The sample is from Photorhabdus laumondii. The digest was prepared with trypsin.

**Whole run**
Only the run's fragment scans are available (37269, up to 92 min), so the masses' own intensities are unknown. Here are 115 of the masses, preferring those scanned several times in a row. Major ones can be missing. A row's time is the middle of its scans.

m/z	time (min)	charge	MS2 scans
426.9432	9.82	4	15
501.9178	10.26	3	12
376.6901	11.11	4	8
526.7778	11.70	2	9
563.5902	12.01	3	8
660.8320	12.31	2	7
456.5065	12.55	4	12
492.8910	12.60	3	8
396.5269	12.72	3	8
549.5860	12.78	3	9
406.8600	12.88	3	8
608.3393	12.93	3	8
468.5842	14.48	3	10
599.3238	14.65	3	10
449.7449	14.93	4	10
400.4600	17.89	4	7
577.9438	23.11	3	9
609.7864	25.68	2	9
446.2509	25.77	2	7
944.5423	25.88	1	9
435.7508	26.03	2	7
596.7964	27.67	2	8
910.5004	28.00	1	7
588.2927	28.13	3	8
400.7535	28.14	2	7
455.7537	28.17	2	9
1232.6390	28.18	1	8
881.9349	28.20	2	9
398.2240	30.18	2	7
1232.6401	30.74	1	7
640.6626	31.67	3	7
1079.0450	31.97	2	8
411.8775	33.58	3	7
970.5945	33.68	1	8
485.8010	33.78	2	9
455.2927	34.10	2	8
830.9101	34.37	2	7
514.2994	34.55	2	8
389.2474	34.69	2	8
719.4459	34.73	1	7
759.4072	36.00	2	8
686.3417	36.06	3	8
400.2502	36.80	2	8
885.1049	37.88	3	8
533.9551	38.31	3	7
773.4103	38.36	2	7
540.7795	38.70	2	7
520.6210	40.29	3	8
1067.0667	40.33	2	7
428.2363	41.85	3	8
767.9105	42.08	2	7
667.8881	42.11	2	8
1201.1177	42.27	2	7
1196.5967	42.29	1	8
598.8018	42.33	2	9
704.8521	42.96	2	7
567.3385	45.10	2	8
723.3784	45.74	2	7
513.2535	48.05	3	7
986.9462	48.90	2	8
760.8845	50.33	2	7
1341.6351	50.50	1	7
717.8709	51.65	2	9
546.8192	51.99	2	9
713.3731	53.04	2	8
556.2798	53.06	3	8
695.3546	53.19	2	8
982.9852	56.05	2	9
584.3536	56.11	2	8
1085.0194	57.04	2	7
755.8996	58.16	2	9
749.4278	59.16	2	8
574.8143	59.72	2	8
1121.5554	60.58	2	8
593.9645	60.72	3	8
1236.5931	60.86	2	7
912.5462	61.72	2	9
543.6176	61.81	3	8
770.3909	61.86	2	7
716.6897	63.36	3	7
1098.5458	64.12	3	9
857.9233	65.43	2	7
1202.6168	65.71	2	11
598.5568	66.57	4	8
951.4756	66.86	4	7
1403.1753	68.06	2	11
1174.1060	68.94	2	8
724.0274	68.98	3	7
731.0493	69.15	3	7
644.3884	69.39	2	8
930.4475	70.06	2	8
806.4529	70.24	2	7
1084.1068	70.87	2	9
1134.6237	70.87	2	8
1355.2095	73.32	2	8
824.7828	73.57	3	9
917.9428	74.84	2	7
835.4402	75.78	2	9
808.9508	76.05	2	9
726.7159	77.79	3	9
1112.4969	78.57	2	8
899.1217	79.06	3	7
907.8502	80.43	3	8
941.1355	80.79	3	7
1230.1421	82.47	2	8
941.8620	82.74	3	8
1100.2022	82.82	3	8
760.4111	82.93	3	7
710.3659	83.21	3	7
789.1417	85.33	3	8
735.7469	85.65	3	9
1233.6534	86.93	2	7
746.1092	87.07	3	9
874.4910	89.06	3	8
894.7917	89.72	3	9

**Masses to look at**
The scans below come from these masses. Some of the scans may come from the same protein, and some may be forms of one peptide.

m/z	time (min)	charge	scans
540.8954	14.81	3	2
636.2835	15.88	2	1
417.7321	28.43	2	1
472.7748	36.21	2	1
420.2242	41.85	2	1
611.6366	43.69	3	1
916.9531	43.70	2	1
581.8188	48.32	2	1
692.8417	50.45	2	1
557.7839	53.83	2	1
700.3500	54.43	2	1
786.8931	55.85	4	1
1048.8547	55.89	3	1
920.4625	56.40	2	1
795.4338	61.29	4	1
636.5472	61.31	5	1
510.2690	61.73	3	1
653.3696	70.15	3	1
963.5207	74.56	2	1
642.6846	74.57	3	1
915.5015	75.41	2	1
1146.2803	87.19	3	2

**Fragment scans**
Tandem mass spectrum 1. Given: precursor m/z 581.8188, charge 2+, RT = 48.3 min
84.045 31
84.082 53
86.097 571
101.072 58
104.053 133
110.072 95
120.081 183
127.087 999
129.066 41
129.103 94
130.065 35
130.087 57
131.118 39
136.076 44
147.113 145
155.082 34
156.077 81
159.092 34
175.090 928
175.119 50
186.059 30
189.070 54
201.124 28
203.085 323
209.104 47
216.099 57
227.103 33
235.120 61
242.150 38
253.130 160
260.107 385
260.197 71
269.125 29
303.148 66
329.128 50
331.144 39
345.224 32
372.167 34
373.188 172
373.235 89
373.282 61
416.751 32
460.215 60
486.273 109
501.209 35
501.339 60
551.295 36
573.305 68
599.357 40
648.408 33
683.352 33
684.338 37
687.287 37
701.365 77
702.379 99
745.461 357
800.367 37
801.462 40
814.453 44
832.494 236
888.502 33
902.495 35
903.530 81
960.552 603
Top candidate: AMGASPFQIIK
Estimated confidence: 99%
From: D-methionine transport system permease protein MetI (metI, A0A6L9JLR8)
Peak assignments: 84.05 = Imm-Q-NH3, 84.08 = Imm-K-NH3, 86.10 = Imm-L/I, 101.07 = Imm-Q, 104.05 = Imm-M, 120.08 = Imm-F, 129.07 = internal-GA, 129.10 = y1-H2O, 130.09 = y1-NH3, 147.11 = y1, 175.09 = a2, 189.07 = internal-MG, 203.09 = b2, 216.10 = internal-GAS, 242.15 = internal-QI, 260.11 = b3, 260.20 = y2, 303.15 = a4, 331.14 = b4, 373.19 = internal-PFQ, 373.24 = y6^2, 373.28 = y3, 416.75 = y7^2, 460.22 = internal-SPFQ, 486.27 = internal-PFQI, 501.34 = y4, 573.31 = precursor-NH3^2, 599.36 = internal-PFQII, 648.41 = y5, 745.46 = y6, 832.49 = y7, 903.53 = y8, 960.55 = y9

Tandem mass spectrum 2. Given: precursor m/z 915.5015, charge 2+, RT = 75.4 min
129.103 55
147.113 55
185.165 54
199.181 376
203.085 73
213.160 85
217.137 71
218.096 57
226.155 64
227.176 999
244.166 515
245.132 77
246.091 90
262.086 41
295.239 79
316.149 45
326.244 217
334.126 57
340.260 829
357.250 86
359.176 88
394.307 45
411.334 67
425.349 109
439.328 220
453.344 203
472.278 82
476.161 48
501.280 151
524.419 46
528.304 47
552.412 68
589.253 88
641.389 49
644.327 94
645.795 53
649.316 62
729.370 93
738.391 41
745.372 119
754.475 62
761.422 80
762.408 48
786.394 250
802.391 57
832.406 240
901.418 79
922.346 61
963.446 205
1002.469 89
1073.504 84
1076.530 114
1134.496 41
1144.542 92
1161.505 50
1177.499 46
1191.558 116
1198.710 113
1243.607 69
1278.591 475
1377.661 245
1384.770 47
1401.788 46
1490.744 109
Top candidate: LLLLVSDLMSTGDDIPK
Estimated confidence: 99%
From: Arabinose 5-phosphate isomerase (kdsD, A0A6L9JLF3)
Peak assignments: 129.10 = y1-H2O, 147.11 = y1, 185.17 = internal-LV-CO, 199.18 = a2, 213.16 = internal-LV, 217.14 = internal-LM-CO, 226.16 = y2-H2O, 227.18 = b2, 244.17 = y2, 245.13 = internal-LM, 316.15 = internal-SDL, 326.24 = internal-LLV, 340.26 = b3, 357.25 = y3, 425.35 = a4, 439.33 = internal-LLLV, 453.34 = b4, 472.28 = y4, 524.42 = a5, 552.41 = b5, 644.33 = y6, 745.37 = y7, 754.48 = b7, 832.41 = y8, 963.45 = y9, 1076.53 = y10, 1191.56 = y11, 1278.59 = y12, 1377.66 = y13, 1490.74 = y14
Probable second peptide in the scan: NMITGAAQM[+15.9949]DGAILVVAATDGPMPQTR (3+, m/z 915.79): 246.09 = b2, 359.18 = b3, 501.28 = y4, 729.37 = y6, 786.39 = y7, 901.42 = y8, 1002.47 = y9, 1073.50 = y10, 1144.54 = y11, 1177.50 = b12, 1243.61 = y12

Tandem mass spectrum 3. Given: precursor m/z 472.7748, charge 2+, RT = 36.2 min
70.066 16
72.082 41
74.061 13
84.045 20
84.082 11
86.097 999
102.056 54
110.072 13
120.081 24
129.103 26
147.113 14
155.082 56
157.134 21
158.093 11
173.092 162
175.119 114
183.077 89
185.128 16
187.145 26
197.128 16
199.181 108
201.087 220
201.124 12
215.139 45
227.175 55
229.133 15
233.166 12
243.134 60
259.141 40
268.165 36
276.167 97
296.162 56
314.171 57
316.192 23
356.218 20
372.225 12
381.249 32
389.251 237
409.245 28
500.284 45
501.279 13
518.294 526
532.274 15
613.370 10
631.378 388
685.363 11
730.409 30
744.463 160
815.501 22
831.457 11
Top candidate: EALLEITR
Estimated confidence: 99%
From: Arabinose 5-phosphate isomerase (kdsD, A0A6L9JLF3)
Peak assignments: 74.06 = Imm-T, 84.05 = Imm-E-H2O, 86.10 = Imm-L/I, 102.06 = a1, 157.13 = internal-AL-CO, 158.09 = y1-NH3, 173.09 = a2, 175.12 = y1, 183.08 = b2-H2O, 185.13 = internal-AL, 187.15 = internal-IT-CO, 197.13 = internal-IT-H2O, 199.18 = internal-LL-CO, 201.09 = b2, 215.14 = internal-IT, 227.18 = internal-LL, 243.13 = internal-LE, 259.14 = y2-NH3, 276.17 = y2, 296.16 = b3-H2O, 314.17 = b3, 316.19 = y5^2, 356.22 = internal-LLE, 372.23 = y3-NH3, 389.25 = y3, 409.25 = b4-H2O, 500.28 = y4-H2O, 501.28 = y4-H2O isotope, 518.29 = y4, 613.37 = y5-H2O, 631.38 = y5, 744.46 = y6, 815.50 = y7

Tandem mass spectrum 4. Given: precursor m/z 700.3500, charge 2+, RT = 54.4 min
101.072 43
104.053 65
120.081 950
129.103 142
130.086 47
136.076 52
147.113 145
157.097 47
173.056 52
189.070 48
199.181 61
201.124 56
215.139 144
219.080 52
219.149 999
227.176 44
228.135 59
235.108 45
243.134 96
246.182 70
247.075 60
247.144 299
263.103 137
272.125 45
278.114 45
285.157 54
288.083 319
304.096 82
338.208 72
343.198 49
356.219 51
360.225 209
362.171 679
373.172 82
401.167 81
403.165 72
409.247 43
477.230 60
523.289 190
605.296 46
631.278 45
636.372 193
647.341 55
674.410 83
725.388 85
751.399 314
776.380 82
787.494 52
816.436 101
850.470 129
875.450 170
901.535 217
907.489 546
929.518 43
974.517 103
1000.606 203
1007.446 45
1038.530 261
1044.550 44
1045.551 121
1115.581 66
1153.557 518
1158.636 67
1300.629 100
Top candidate: VFDMGVDLYNVK
Estimated confidence: 99%
From: Arabinose 5-phosphate isomerase (kdsD, A0A6L9JLF3)
Peak assignments: 104.05 = Imm-M, 120.08 = Imm-F, 129.10 = y1-H2O, 130.09 = y1-NH3, 136.08 = Imm-Y, 147.11 = y1, 157.10 = internal-GV, 189.07 = internal-MG, 219.08 = internal-DM-CO, 219.15 = a2, 235.11 = internal-FD-CO, 246.18 = y2, 247.08 = internal-DM, 247.14 = b2, 263.10 = internal-FD, 272.13 = internal-GVD, 278.11 = internal-YN, 304.10 = internal-DMG, 343.20 = y3-NH3, 360.23 = y3, 362.17 = b3, 403.17 = internal-DMGV, 523.29 = y4, 636.37 = y5, 751.40 = y6, 850.47 = y7, 907.49 = y8, 1038.53 = y9, 1153.56 = y10, 1300.63 = y11

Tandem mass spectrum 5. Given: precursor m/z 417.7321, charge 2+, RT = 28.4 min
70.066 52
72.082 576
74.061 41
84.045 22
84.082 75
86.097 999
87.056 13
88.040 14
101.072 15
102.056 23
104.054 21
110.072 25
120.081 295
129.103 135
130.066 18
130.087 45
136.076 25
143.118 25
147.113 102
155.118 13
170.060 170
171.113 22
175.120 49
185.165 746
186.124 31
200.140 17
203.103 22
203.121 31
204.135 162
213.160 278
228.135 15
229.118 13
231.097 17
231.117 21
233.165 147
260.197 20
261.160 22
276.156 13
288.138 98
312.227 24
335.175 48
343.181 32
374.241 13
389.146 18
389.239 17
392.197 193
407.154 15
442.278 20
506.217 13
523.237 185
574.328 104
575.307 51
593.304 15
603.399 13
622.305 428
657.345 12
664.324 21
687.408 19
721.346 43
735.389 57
Top candidate: VIVMGMGK
Estimated confidence: 99%
From: Arabinose 5-phosphate isomerase (kdsD, A0A6L9JLF3)
Peak assignments: 72.08 = Imm-V, 84.08 = Imm-K-NH3, 86.10 = Imm-L/I, 104.05 = Imm-M, 129.10 = y1-H2O, 130.09 = y1-NH3, 147.11 = y1, 185.17 = a2, 186.12 = y2-H2O, 203.12 = internal-VM-CO, 204.14 = y2, 213.16 = b2, 231.12 = internal-VM, 288.14 = internal-VMG, 312.23 = b3, 335.18 = y3, 392.20 = y4, 523.24 = y5, 622.31 = y6, 735.39 = y7

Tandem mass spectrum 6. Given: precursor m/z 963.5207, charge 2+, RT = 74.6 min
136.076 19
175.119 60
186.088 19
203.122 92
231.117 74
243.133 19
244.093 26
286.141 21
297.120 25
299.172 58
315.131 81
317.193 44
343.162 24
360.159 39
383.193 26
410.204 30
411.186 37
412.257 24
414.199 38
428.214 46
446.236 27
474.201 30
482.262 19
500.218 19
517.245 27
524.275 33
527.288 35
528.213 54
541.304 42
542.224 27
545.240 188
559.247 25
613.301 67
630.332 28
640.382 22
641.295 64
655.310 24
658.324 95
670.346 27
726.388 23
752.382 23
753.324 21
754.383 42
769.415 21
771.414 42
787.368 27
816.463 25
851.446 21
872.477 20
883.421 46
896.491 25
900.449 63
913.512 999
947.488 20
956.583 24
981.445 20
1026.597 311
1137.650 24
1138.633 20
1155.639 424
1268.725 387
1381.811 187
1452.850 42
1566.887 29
Top candidate: MVENALLEIPSGLIEAAR
Estimated confidence: 99%
From: D-methionine transport system permease protein MetI (metI, A0A6L9JLR8)
Peak assignments: 175.12 = y1, 186.09 = internal-NA, 203.12 = a2, 231.12 = b2, 243.13 = internal-LE, 244.09 = internal-EN, 297.12 = internal-ENA-H2O, 299.17 = internal-NAL, 315.13 = internal-ENA, 317.19 = y3, 343.16 = internal-VEN, 360.16 = b3, 412.26 = internal-NALL, 414.20 = internal-VENA, 428.21 = internal-ENAL, 446.24 = y4, 474.20 = b4, 517.25 = a5, 528.21 = b5-NH3, 545.24 = b5, 630.33 = a6, 641.30 = b6-NH3, 658.32 = b6, 754.38 = b7-NH3, 771.41 = b7, 816.46 = y8, 883.42 = b8-NH3, 896.49 = y9-NH3, 900.45 = b8, 913.51 = y9, 1026.60 = y10, 1155.64 = y11, 1268.73 = y12, 1381.81 = y13, 1452.85 = y14, 1566.89 = y15

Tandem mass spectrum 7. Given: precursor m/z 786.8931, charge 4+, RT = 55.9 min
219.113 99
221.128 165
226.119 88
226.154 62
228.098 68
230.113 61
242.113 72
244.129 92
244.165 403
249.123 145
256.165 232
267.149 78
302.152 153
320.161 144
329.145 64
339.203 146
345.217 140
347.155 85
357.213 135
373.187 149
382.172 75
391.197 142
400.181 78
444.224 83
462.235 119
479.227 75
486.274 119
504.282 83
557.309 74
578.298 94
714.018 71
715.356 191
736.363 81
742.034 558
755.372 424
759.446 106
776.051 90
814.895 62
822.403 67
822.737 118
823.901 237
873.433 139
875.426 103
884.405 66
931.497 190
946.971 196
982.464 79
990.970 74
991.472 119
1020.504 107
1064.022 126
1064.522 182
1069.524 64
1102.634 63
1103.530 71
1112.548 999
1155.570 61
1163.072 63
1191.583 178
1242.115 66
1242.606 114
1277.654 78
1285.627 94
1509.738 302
Top candidate: IAATFASTGTPSFFVHPGEASHGDLGMITPK
Estimated confidence: 99%
From: Arabinose 5-phosphate isomerase (kdsD, A0A6L9JLF3)
Peak assignments: 219.11 = internal-FA, 221.13 = internal-TF-CO, 226.12 = internal-AAT-H2O, 226.15 = y2-H2O, 244.13 = internal-AAT, 244.17 = y2, 249.12 = internal-TF, 256.17 = b3, 302.15 = internal-LGM, 320.16 = internal-ATF, 339.20 = b4-H2O, 345.22 = y3, 347.16 = internal-STGT, 357.21 = b4, 382.17 = internal-SFF, 391.20 = internal-AATF, 479.23 = internal-PSFF, 486.27 = b5-H2O, 504.28 = b5, 557.31 = b6-H2O, 578.30 = y11^2, 715.36 = internal-PSFFVH, 742.03 = y21^3, 755.37 = y15^2, 759.45 = y7, 814.90 = y16-H2O^2, 823.90 = y16^2, 873.43 = y17^2, 931.50 = y9, 946.97 = y18^2, 1020.50 = y19^2, 1064.02 = y20^2, 1064.52 = y20^2 isotope, 1112.55 = y21^2, 1163.07 = y22^2, 1191.58 = y23^2, 1242.12 = y24^2, 1242.61 = y24^2 isotope, 1285.63 = y25^2, 1509.74 = y15

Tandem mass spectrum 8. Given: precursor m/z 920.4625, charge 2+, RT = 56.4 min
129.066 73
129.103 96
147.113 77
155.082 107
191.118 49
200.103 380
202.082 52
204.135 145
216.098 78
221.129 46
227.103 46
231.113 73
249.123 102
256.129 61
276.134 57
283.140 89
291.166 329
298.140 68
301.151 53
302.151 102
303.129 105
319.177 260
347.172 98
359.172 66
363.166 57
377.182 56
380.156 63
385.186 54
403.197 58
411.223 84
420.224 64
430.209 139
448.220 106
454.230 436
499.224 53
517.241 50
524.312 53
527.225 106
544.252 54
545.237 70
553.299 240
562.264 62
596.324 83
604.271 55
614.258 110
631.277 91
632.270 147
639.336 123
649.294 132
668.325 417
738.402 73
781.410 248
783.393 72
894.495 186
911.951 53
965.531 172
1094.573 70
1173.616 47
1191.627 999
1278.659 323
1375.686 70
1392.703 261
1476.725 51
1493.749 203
Top candidate: AGAFTNSPEALIDVYSGK
Estimated confidence: 99%
From: Alpha/beta fold hydrolase (GPY51_00745, A0A6L9JER7)
Peak assignments: 129.07 = b2, 129.10 = y1-H2O, 147.11 = y1, 200.10 = b3, 202.08 = internal-NS, 204.14 = y2, 216.10 = internal-TN, 221.13 = internal-FT-CO, 227.10 = internal-PE, 231.11 = internal-FT-H2O, 249.12 = internal-FT, 276.13 = internal-GAF, 291.17 = y3, 298.14 = internal-PEA, 303.13 = internal-TNS, 319.18 = a4, 347.17 = b4, 363.17 = internal-FTN, 377.18 = internal-GAFT, 411.22 = internal-PEAL, 420.22 = a5, 430.21 = b5-H2O, 448.22 = b5, 454.23 = y4, 524.31 = internal-PEALI, 544.25 = b6-H2O, 545.24 = b6-NH3, 553.30 = y5, 562.26 = b6, 632.27 = b7-NH3, 639.34 = internal-PEALID, 649.29 = b7, 668.33 = y6, 781.41 = y7, 894.50 = y8, 911.95 = precursor-NH3^2, 965.53 = y9, 1094.57 = y10, 1173.62 = y11-H2O, 1191.63 = y11, 1278.66 = y12, 1375.69 = y13-NH3, 1392.70 = y13, 1476.73 = y14-NH3, 1493.75 = y14

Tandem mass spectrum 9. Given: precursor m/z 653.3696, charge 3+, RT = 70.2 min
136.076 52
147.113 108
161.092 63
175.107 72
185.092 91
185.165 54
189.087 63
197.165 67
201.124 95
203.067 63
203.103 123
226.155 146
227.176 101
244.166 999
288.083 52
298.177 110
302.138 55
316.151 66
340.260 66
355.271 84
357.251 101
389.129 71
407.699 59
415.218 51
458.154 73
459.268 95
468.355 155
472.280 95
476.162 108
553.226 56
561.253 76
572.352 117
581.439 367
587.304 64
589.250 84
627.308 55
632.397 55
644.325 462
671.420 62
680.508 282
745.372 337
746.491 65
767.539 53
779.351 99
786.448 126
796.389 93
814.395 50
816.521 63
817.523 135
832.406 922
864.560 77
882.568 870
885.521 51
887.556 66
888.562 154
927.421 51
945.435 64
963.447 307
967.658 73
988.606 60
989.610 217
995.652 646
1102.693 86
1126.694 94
Against scan 2, the neutral mass is about 128.10 Da heavier. The peaks in common include scan 2's y1, y2, y3, y4, y6, y7, y8 and y9. Shifted by that mass: that scan's b2 to 355.27 (b3 here), b3 to 468.36 (b4 here), b4 to 581.44 (b5 here), b5 to 680.51 (b6 here), b7 to 882.57 (b8 here).
Top candidate: KLLLLVSDLMSTGDDIPK
Estimated confidence: 99%
From: Arabinose 5-phosphate isomerase (kdsD, A0A6L9JLF3)
Peak assignments: 147.11 = y1, 161.09 = internal-ST-CO, 189.09 = internal-ST, 203.07 = internal-SD, 226.16 = y2-H2O, 227.18 = internal-LL, 244.17 = y2, 288.08 = internal-GDD, 302.14 = internal-VSD, 316.15 = internal-SDL, 340.26 = internal-LLL, 355.27 = b3, 357.25 = y3, 389.13 = internal-TGDD, 407.70 = y8-H2O^2, 415.22 = internal-LVSD, 468.36 = b4, 472.28 = y4, 581.44 = b5, 587.30 = y5, 644.33 = y6, 680.51 = b6, 745.37 = y7, 767.54 = b7, 814.40 = y8-H2O, 832.41 = y8, 864.56 = b8-H2O, 882.57 = b8, 945.44 = y9-H2O, 963.45 = y9, 967.66 = a9, 995.65 = b9, 1126.69 = b10
Probable second peptide in the scan: WFSLQASSPAVDVLANVR (3+, m/z 654.02): 459.27 = y4, 572.35 = y5, 671.42 = y6, 786.45 = y7, 885.52 = y8

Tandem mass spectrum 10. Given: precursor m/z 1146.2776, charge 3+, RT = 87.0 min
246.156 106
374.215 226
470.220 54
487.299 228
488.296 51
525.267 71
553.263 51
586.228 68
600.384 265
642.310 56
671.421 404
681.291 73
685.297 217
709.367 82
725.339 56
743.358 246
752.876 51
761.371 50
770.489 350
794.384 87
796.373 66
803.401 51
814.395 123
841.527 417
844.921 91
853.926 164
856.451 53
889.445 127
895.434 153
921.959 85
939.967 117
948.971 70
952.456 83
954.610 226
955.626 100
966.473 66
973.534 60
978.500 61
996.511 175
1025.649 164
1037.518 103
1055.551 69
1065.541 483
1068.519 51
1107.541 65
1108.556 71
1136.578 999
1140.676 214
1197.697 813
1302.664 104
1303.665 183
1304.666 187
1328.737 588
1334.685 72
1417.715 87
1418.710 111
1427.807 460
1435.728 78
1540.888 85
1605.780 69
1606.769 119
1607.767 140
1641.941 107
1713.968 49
Top candidate: VPQEAC[+57.0215]PLGLAPTTSTTATLVMGDALAVALLQAR
Estimated confidence: 99%
From: Arabinose 5-phosphate isomerase (kdsD, A0A6L9JLF3)
Peak assignments: 246.16 = y2, 374.22 = y3, 487.30 = y4, 488.30 = y4 isotope, 525.27 = b5, 586.23 = internal-PQEAC[+57.0215], 600.38 = y5, 671.42 = y6, 685.30 = b6, 770.49 = y7, 841.53 = y8, 895.43 = b8, 952.46 = b9, 954.61 = y9, 955.63 = y9 isotope, 1025.65 = y10, 1065.54 = b10, 1136.58 = b11, 1140.68 = y11, 1197.70 = y12, 1328.74 = y13, 1334.69 = b13, 1417.72 = b14-H2O, 1418.71 = b14-NH3, 1427.81 = y14, 1435.73 = b14, 1540.89 = y15, 1606.77 = b16-NH3, 1607.77 = b16-NH3 isotope, 1641.94 = y16

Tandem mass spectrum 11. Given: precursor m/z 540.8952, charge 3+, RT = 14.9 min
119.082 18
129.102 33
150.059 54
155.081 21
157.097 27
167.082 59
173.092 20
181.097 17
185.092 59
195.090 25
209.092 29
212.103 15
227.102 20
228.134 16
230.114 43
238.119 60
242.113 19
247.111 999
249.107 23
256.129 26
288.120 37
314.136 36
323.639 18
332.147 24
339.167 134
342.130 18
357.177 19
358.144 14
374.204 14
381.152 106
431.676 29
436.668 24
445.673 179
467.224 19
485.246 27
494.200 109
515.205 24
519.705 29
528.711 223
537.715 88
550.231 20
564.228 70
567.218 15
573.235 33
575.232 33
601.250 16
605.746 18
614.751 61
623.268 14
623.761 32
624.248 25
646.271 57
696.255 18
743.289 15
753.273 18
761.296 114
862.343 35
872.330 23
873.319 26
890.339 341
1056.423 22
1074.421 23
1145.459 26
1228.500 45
Top candidate: no peptide assigned

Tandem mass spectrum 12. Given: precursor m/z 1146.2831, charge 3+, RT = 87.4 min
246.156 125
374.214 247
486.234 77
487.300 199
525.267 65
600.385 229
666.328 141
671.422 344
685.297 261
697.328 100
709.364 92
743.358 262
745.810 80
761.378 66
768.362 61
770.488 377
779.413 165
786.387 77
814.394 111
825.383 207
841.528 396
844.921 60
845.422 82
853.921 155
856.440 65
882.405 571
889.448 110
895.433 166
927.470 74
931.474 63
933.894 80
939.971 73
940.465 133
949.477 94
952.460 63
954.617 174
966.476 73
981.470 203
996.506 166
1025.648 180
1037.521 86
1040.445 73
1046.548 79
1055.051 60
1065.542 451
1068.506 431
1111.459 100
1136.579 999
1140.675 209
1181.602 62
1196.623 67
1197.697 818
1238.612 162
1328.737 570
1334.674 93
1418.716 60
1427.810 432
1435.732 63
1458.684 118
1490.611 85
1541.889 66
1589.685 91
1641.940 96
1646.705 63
The same precursor as scan 10 and at about the same time. Recurring here: that scan's y8, y9, y10, y11, y12, y13, y14 and y16.
Top candidate: VPQEAC[+57.0215]PLGLAPTTSTTATLVMGDALAVALLQAR
Estimated confidence: 99%
From: Arabinose 5-phosphate isomerase (kdsD, A0A6L9JLF3)
Peak assignments: 246.16 = y2, 374.21 = y3, 487.30 = y4, 525.27 = b5, 600.39 = y5, 671.42 = y6, 685.30 = b6, 770.49 = y7, 841.53 = y8, 895.43 = b8, 952.46 = b9, 954.62 = y9, 1025.65 = y10, 1065.54 = b10, 1136.58 = b11, 1140.68 = y11, 1197.70 = y12, 1328.74 = y13, 1334.67 = b13, 1427.81 = y14, 1435.73 = b14, 1641.94 = y16

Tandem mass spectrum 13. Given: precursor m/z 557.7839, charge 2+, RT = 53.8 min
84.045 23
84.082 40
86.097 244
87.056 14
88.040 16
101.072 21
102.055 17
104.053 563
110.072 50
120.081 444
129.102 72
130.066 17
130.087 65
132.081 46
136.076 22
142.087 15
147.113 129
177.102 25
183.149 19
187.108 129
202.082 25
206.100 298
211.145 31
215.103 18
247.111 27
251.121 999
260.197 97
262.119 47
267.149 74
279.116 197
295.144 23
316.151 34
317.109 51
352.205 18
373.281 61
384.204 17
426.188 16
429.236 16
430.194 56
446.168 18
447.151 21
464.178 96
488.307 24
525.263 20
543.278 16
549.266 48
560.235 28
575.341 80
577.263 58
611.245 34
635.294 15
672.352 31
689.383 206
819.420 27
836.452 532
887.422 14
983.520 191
Top candidate: MFFNSDILK
Estimated confidence: 99%
From: Alpha/beta fold hydrolase (GPY51_00745, A0A6L9JER7)
Peak assignments: 84.08 = Imm-K-NH3, 86.10 = Imm-L/I, 87.06 = Imm-N, 88.04 = Imm-D, 104.05 = Imm-M, 120.08 = Imm-F, 129.10 = y1-H2O, 130.09 = y1-NH3, 147.11 = y1, 202.08 = internal-NS, 251.12 = a2, 260.20 = y2, 262.12 = internal-FN, 267.15 = internal-FF-CO, 279.12 = b2, 295.14 = internal-FF, 316.15 = internal-SDI, 317.11 = internal-NSD, 373.28 = y3, 426.19 = b3, 429.24 = internal-SDIL, 430.19 = internal-NSDI, 464.18 = internal-FNSD, 488.31 = y4, 549.27 = precursor-NH3^2, 575.34 = y5, 672.35 = y6-NH3, 689.38 = y6, 819.42 = y7-NH3, 836.45 = y7, 983.52 = y8

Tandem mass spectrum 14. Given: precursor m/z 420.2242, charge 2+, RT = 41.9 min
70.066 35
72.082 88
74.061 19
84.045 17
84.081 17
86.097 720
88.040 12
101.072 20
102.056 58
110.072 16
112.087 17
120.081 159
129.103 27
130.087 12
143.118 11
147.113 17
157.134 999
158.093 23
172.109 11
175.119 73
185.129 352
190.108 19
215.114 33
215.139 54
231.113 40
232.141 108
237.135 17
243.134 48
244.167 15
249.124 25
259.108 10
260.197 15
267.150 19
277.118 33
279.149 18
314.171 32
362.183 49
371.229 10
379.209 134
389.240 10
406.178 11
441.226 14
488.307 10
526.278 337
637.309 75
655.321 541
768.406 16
Top candidate: ALEFFGR
Estimated confidence: 99%
From: Alpha/beta fold hydrolase (GPY51_00745, A0A6L9JER7)
Peak assignments: 84.05 = Imm-E-H2O, 86.10 = Imm-L/I, 102.06 = Imm-E, 112.09 = Imm-R-NH3, 120.08 = Imm-F, 157.13 = a2, 158.09 = y1-NH3, 175.12 = y1, 185.13 = b2, 215.11 = y2-NH3, 215.14 = internal-LE-CO, 232.14 = y2, 243.13 = internal-LE, 249.12 = internal-EF-CO, 259.11 = internal-EF-H2O, 277.12 = internal-EF, 314.17 = b3, 362.18 = y3-NH3, 379.21 = y3, 526.28 = y4, 637.31 = y5-H2O, 655.32 = y5, 768.41 = y6

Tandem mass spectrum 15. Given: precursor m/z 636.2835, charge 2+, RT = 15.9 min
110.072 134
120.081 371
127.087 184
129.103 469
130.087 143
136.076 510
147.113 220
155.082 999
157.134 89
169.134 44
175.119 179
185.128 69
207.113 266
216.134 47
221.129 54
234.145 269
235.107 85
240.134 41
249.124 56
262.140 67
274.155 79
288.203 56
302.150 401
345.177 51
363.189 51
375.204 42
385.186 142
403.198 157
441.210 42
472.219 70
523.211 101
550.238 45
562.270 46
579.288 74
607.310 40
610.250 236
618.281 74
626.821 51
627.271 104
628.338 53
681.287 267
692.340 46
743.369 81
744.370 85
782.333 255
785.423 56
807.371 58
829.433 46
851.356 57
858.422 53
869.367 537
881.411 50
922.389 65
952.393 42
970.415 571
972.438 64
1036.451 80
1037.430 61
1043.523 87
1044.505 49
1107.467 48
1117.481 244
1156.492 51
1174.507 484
Top candidate: unknown

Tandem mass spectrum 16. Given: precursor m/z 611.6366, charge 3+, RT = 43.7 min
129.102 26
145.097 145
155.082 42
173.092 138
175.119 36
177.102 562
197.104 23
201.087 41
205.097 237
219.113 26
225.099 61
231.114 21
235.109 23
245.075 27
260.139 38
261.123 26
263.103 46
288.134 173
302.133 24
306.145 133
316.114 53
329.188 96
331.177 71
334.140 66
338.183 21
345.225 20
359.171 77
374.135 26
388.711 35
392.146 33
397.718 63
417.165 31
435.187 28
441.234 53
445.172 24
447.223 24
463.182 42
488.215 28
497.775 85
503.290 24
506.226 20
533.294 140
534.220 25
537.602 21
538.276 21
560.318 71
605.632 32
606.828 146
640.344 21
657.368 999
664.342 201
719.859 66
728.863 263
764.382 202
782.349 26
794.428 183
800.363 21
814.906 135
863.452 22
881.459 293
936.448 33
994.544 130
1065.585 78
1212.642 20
Top candidate: GFTAEDFALSHPGGTLGR
Estimated confidence: 99%
From: Arabinose 5-phosphate isomerase (kdsD, A0A6L9JLF3)
Peak assignments: 145.10 = internal-TA-CO, 155.08 = internal-PG, 173.09 = internal-TA, 175.12 = y1, 177.10 = a2, 197.10 = internal-SH-CO, 201.09 = internal-AE, 205.10 = b2, 219.11 = internal-FA, 225.10 = internal-SH, 235.11 = internal-DF-CO, 245.08 = internal-ED, 263.10 = internal-DF, 288.13 = b3-H2O, 302.13 = internal-TAE, 306.15 = b3, 316.11 = internal-AED, 329.19 = y7^2, 334.14 = internal-DFA, 338.18 = internal-LSH, 345.23 = y3, 359.17 = b4-H2O, 374.14 = internal-EDF-H2O, 388.71 = y8-H2O^2, 392.15 = internal-EDF, 397.72 = y8^2, 417.17 = internal-TAED, 441.23 = y9^2, 447.22 = internal-DFAL, 463.18 = internal-AEDF, 488.22 = b5-H2O, 497.78 = y10^2, 503.29 = y5, 506.23 = b5, 533.29 = y11^2, 560.32 = y6, 605.63 = precursor-H2O^3, 606.83 = y12^2, 640.34 = y7-NH3, 657.37 = y7, 664.34 = y13^2, 719.86 = y14-H2O^2, 728.86 = y14^2, 764.38 = y15^2, 794.43 = y8, 814.91 = y16^2, 863.45 = y9-H2O, 881.46 = y9, 994.54 = y10, 1065.59 = y11, 1212.64 = y12

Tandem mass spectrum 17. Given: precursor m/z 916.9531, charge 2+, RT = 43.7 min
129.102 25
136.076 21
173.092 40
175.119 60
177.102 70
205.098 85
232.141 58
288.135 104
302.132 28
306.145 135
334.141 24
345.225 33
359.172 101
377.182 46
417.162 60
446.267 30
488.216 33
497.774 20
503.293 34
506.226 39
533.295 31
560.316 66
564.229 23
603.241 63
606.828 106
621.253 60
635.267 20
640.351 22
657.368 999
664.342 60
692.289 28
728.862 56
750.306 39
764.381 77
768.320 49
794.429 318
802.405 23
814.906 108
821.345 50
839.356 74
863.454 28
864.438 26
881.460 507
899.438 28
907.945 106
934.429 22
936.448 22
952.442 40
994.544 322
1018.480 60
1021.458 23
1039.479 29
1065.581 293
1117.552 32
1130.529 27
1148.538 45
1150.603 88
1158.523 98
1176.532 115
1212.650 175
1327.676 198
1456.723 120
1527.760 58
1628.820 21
The same neutral mass as scan 16, at another charge and at about the same time. Recurring here: scan 16's y11, y11^2, y12, y12^2, y13^2, y14^2, y15^2 and y16^2.
Top candidate: GFTAEDFALSHPGGTLGR
Estimated confidence: 99%
From: Arabinose 5-phosphate isomerase (kdsD, A0A6L9JLF3)
Peak assignments: 173.09 = internal-TA, 175.12 = y1, 177.10 = a2, 205.10 = b2, 232.14 = y2, 288.14 = b3-H2O, 302.13 = internal-TAE, 306.15 = b3, 334.14 = internal-DFA, 345.23 = y3, 359.17 = b4-H2O, 377.18 = b4, 417.16 = internal-TAED, 488.22 = b5-H2O, 497.77 = y10^2, 503.29 = y5, 506.23 = b5, 533.30 = y11^2, 560.32 = y6, 603.24 = b6-H2O, 606.83 = y12^2, 621.25 = b6, 657.37 = y7, 664.34 = y13^2, 728.86 = y14^2, 750.31 = b7-H2O, 764.38 = y15^2, 768.32 = b7, 794.43 = y8, 814.91 = y16^2, 821.35 = b8-H2O, 839.36 = b8, 863.45 = y9-H2O, 864.44 = y9-NH3, 881.46 = y9, 907.95 = precursor-H2O^2, 934.43 = b9-H2O, 952.44 = b9, 994.54 = y10, 1021.46 = b10-H2O, 1039.48 = b10, 1065.58 = y11, 1148.54 = a11, 1158.52 = b11-H2O, 1176.53 = b11, 1212.65 = y12, 1327.68 = y13, 1456.72 = y14, 1527.76 = y15

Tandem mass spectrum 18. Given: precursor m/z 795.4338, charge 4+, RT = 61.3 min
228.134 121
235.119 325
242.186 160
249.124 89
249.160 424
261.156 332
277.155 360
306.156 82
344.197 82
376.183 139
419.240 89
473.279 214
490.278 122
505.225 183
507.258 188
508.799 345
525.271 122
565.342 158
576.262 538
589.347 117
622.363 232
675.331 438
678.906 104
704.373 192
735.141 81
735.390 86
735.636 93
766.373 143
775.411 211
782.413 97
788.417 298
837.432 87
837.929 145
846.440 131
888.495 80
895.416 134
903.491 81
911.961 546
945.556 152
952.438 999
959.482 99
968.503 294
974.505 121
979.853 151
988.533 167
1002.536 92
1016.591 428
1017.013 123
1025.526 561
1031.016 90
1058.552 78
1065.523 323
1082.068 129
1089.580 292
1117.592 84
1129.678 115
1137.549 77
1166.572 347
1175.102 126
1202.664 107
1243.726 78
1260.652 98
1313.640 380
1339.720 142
Top candidate: IKPHALAVDALNLMQSHHITSLLVAEDNK
Estimated confidence: 99%
From: Arabinose 5-phosphate isomerase (kdsD, A0A6L9JLF3)
Peak assignments: 228.13 = internal-LN, 235.12 = internal-PH, 242.19 = b2, 261.16 = y2, 306.16 = internal-PHA, 376.18 = y3, 419.24 = internal-PHAL, 473.28 = b9^2, 490.28 = internal-PHALA, 505.23 = y4, 508.80 = b10^2, 565.34 = b11^2, 576.26 = y5, 589.35 = internal-PHALAV, 622.36 = b12^2, 675.33 = y6, 678.91 = b13^2, 735.14 = y27^4, 735.39 = y27^4 isotope, 735.64 = y27^4 2nd isotope, 782.41 = y14^2, 788.42 = y7, 837.43 = y15-H2O^2, 837.93 = y15-NH3^2, 846.44 = y15^2, 911.96 = y16^2, 945.56 = b9, 968.50 = y17^2, 979.85 = y27^3, 988.53 = y9, 1016.59 = b10, 1017.01 = y18-NH3^2, 1025.53 = y18^2, 1082.07 = y19^2, 1089.58 = y10, 1117.59 = y20^2, 1129.68 = b11, 1175.10 = y21^2, 1202.66 = y11, 1243.73 = b12, 1339.72 = y12

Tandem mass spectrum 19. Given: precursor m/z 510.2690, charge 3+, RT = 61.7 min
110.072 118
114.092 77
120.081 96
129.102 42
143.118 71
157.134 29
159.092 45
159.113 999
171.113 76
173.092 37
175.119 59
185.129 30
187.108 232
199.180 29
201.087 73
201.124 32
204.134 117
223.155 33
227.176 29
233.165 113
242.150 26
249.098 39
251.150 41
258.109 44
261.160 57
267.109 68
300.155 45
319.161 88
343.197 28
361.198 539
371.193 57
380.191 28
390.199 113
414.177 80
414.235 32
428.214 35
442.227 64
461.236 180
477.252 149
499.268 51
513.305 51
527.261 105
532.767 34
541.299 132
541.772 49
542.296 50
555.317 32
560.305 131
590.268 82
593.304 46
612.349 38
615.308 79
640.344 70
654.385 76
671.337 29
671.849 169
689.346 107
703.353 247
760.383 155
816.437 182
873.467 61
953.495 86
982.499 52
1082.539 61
Top candidate: SVLFEHILNDWR
Estimated confidence: 99%
From: Alpha/beta fold hydrolase (GPY51_00745, A0A6L9JER7)
Peak assignments: 110.07 = Imm-H, 120.08 = Imm-F, 159.09 = Imm-W, 159.11 = a2, 175.12 = y1, 187.11 = b2, 199.18 = internal-IL-CO, 223.16 = internal-HI-CO, 227.18 = internal-IL, 233.17 = internal-LF-CO, 249.10 = internal-EH-H2O, 251.15 = internal-HI, 261.16 = internal-LF, 267.11 = internal-EH, 361.20 = y2, 380.19 = internal-EHI, 414.18 = internal-FEH, 477.25 = y7^2, 527.26 = internal-LFEH, 532.77 = y8-H2O^2, 541.77 = y8^2, 590.27 = y4, 615.31 = y9^2, 671.85 = y10^2, 703.35 = y5, 816.44 = y6, 953.50 = y7, 1082.54 = y8
Probable second peptide in the scan: VAAEGIILAEVAADGK (3+, m/z 509.62): 171.11 = b2, 204.13 = y2, 242.15 = b3, 319.16 = y3, 371.19 = b4, 390.20 = y4, 428.21 = b5, 461.24 = y5, 541.30 = b6, 560.31 = y6, 654.39 = b7, 689.35 = y7, 760.38 = y8, 873.47 = y9

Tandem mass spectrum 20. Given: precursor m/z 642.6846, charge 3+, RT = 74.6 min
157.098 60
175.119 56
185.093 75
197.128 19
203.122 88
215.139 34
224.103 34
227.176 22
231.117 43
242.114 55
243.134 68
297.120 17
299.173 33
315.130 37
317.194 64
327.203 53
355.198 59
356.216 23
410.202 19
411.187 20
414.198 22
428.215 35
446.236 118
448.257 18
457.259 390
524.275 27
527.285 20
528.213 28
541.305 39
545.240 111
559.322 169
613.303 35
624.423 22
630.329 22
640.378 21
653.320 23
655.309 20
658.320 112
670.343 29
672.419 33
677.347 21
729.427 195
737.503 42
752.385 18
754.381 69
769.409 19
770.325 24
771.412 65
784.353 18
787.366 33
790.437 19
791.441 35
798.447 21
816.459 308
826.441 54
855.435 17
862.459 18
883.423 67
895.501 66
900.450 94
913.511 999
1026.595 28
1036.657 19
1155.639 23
The same neutral mass as scan 6, at another charge and at about the same time. Recurring here: that scan's b8, y1, y3, y4, y8, y9, y10 and y11.
Top candidate: MVENALLEIPSGLIEAAR
Estimated confidence: 99%
From: D-methionine transport system permease protein MetI (metI, A0A6L9JLR8)
Peak assignments: 157.10 = internal-PS-CO, 175.12 = y1, 185.09 = internal-PS, 203.12 = a2, 215.14 = internal-LE-CO, 224.10 = internal-PSG-H2O, 227.18 = internal-LL, 231.12 = b2, 242.11 = internal-PSG, 243.13 = internal-LE, 297.12 = internal-ENA-H2O, 299.17 = internal-NAL, 315.13 = internal-ENA, 317.19 = y3, 355.20 = internal-IPSG, 356.22 = y7-H2O^2, 414.20 = internal-VENA, 428.22 = internal-ENAL, 446.24 = y4, 448.26 = y9-H2O^2, 457.26 = y9^2, 528.21 = b5-NH3, 541.31 = y5-H2O, 545.24 = b5, 559.32 = y5, 630.33 = a6, 658.32 = b6, 729.43 = y7, 754.38 = b7-NH3, 771.41 = b7, 798.45 = y8-H2O, 816.46 = y8, 883.42 = b8-NH3, 895.50 = y9-H2O, 900.45 = b8, 913.51 = y9, 1026.60 = y10, 1155.64 = y11

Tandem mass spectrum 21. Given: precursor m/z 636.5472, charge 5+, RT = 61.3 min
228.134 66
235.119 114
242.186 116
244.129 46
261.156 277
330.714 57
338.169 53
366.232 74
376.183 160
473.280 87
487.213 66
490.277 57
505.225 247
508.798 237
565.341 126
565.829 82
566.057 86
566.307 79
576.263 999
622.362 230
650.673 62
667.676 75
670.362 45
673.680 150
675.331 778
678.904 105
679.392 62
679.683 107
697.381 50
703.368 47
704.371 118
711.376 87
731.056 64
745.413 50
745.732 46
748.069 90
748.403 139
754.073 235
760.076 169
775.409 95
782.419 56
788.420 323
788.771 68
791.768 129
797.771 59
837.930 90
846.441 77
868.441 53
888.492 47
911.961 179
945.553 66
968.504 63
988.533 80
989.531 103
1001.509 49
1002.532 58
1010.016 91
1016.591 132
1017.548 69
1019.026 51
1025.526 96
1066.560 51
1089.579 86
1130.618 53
The same neutral mass as scan 18, at another charge and at about the same time. The peaks in common include scan 18's y6, y7, y9, y10, y15^2, y16^2, y17^2 and y18^2.
Top candidate: IKPHALAVDALNLMQSHHITSLLVAEDNK
Estimated confidence: 99%
From: Arabinose 5-phosphate isomerase (kdsD, A0A6L9JLF3)
Peak assignments: 228.13 = internal-LN, 235.12 = internal-PH, 242.19 = b2, 244.13 = y2-NH3, 261.16 = y2, 330.71 = b6^2, 338.17 = y6^2, 366.23 = b7^2, 376.18 = y3, 473.28 = b9^2, 487.21 = y4-H2O, 490.28 = internal-PHALA, 505.23 = y4, 508.80 = b10^2, 565.34 = b11^2, 576.26 = y5, 622.36 = b12^2, 670.36 = y12^2, 675.33 = y6, 678.90 = b13^2, 697.38 = b19^3, 760.08 = b21^3, 788.42 = y7, 797.77 = b22^3, 837.93 = y15-NH3^2, 846.44 = y15^2, 911.96 = y16^2, 945.55 = b9, 968.50 = y17^2, 988.53 = y9, 1016.59 = b10, 1025.53 = y18^2, 1089.58 = y10

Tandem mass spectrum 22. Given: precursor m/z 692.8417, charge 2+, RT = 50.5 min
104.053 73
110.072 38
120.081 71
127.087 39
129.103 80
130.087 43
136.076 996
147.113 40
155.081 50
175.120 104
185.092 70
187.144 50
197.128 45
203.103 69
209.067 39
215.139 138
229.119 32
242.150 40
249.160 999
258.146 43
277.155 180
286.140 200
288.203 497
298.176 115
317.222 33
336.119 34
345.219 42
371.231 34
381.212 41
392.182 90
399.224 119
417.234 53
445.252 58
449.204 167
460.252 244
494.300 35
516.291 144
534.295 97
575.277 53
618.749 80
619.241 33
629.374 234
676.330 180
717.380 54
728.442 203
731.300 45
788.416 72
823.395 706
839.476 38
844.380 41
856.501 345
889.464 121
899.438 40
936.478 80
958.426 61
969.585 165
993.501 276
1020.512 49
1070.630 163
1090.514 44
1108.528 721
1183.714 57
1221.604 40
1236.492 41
Top candidate: YIDGIFTDGDLR
Estimated confidence: 99%
From: Arabinose 5-phosphate isomerase (kdsD, A0A6L9JLF3)
Peak assignments: 120.08 = Imm-F, 136.08 = Imm-Y, 175.12 = y1, 229.12 = internal-ID, 249.16 = a2, 277.16 = b2, 286.14 = internal-IDG, 288.20 = y2, 392.18 = b3, 399.22 = internal-IDGI, 449.20 = b4, 460.25 = y4, 575.28 = y5, 676.33 = y6, 823.40 = y7, 936.48 = y8, 993.50 = y9, 1090.51 = y10-H2O, 1108.53 = y10, 1221.60 = y11
Probable second peptide in the scan: TTLTLQVIAAAQR (2+, m/z 693.41): 203.10 = b2, 417.23 = b4, 445.25 = y4, 516.29 = y5, 629.37 = y6, 728.44 = y7, 856.50 = y8, 969.59 = y9, 1070.63 = y10, 1183.71 = y11

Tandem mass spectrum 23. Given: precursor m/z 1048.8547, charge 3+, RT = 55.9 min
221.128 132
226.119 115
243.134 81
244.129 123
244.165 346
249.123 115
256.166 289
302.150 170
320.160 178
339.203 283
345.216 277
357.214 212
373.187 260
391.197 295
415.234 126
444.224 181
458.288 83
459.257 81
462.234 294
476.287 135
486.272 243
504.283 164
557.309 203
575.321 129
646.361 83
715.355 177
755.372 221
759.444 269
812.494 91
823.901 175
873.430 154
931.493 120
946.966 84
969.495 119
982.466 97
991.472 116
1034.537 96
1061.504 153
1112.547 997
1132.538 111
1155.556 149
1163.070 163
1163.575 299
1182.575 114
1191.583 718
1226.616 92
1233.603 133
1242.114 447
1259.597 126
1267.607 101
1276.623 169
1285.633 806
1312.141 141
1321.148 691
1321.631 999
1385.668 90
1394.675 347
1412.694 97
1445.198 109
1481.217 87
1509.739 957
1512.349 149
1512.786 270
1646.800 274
Same neutral mass as scan 7, at another charge and at about the same time. The peaks in common include scan 7's y16^2, y17^2, y18^2, y21^2, y22^2, y23^2, y24^2 and y25^2.
Top candidate: IAATFASTGTPSFFVHPGEASHGDLGMITPK
Estimated confidence: 99%
From: Arabinose 5-phosphate isomerase (kdsD, A0A6L9JLF3)
Peak assignments: 221.13 = internal-TF-CO, 226.12 = internal-AAT-H2O, 244.13 = internal-AAT, 244.17 = y2, 249.12 = internal-TF, 256.17 = b3, 302.15 = internal-LGM, 320.16 = internal-ATF, 339.20 = b4-H2O, 345.22 = y3, 357.21 = b4, 391.20 = internal-AATF, 415.23 = internal-LGMI, 476.29 = a5, 486.27 = b5-H2O, 504.28 = b5, 557.31 = b6-H2O, 575.32 = b6, 646.36 = y6, 715.36 = internal-PSFFVH, 755.37 = y15^2, 759.44 = y7, 823.90 = y16^2, 873.43 = y17^2, 931.49 = y9, 946.97 = y18^2, 1112.55 = y21^2, 1163.07 = y22^2, 1163.58 = y22^2 isotope, 1182.58 = y23-H2O^2, 1191.58 = y23^2, 1226.62 = y12, 1233.60 = y24-NH3^2, 1242.11 = y24^2, 1276.62 = y25-H2O^2, 1285.63 = y25^2, 1312.14 = y26-H2O^2, 1321.15 = y26^2, 1321.63 = y26^2 isotope, 1385.67 = y27-H2O^2, 1394.68 = y27^2, 1412.69 = y14, 1445.20 = y28^2, 1509.74 = y15, 1646.80 = y16

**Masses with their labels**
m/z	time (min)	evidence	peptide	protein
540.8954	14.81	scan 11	unknown	-
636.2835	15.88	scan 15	unknown	-
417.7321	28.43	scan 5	VIVMGMGK	kdsD
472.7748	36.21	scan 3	EALLEITR	kdsD
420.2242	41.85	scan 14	ALEFFGR	Alpha/beta fold hydrolase (A0A6L9JER7)
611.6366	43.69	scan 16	GFTAEDFALSHPGGTLGR	kdsD
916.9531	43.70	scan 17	GFTAEDFALSHPGGTLGR	kdsD
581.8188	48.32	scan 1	AMGASPFQIIK	metI
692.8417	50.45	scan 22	YIDGIFTDGDLR	kdsD
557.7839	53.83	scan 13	MFFNSDILK	Alpha/beta fold hydrolase (A0A6L9JER7)
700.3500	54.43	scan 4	VFDMGVDLYNVK	kdsD
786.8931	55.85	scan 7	IAATFASTGTPSFFVHPGEASHGDLGMITPK	kdsD
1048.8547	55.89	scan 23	IAATFASTGTPSFFVHPGEASHGDLGMITPK	kdsD
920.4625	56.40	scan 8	AGAFTNSPEALIDVYSGK	Alpha/beta fold hydrolase (A0A6L9JER7)
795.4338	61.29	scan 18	IKPHALAVDALNLMQSHHITSLLVAEDNK	kdsD
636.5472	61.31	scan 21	IKPHALAVDALNLMQSHHITSLLVAEDNK	kdsD
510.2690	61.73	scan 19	SVLFEHILNDWR	Alpha/beta fold hydrolase (A0A6L9JER7)
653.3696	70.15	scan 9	KLLLLVSDLMSTGDDIPK	kdsD
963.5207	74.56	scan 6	MVENALLEIPSGLIEAAR	metI
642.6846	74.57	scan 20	MVENALLEIPSGLIEAAR	metI
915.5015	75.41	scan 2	LLLLVSDLMSTGDDIPK	kdsD
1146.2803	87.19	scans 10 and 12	VPQEAC[+57.0215]PLGLAPTTSTTATLVMGDALAVALLQAR	kdsD

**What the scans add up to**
- Scans 1, 6 and 20: 2 peptides of D-methionine transport system permease protein MetI (metI, A0A6L9JLR8). These scans cover residues 107-135 of its 217 residues.
- Scans 2, 3, 4, 5, 7, 9, 10, 12, 16, 17, 18, 21, 22 and 23: 10 peptides of Arabinose 5-phosphate isomerase (kdsD, A0A6L9JLF3). These scans cover residues 46-53, 61-91, 143-212, 221-228, 242-253, 255-266 and 278-306 of its 322 residues.
- Scans 8, 13, 14 and 19: 4 peptides of Alpha/beta fold hydrolase (GPY51_00745, A0A6L9JER7). These scans cover residues 7-13, 173-190, 196-204 and 234-245 of its 312 residues.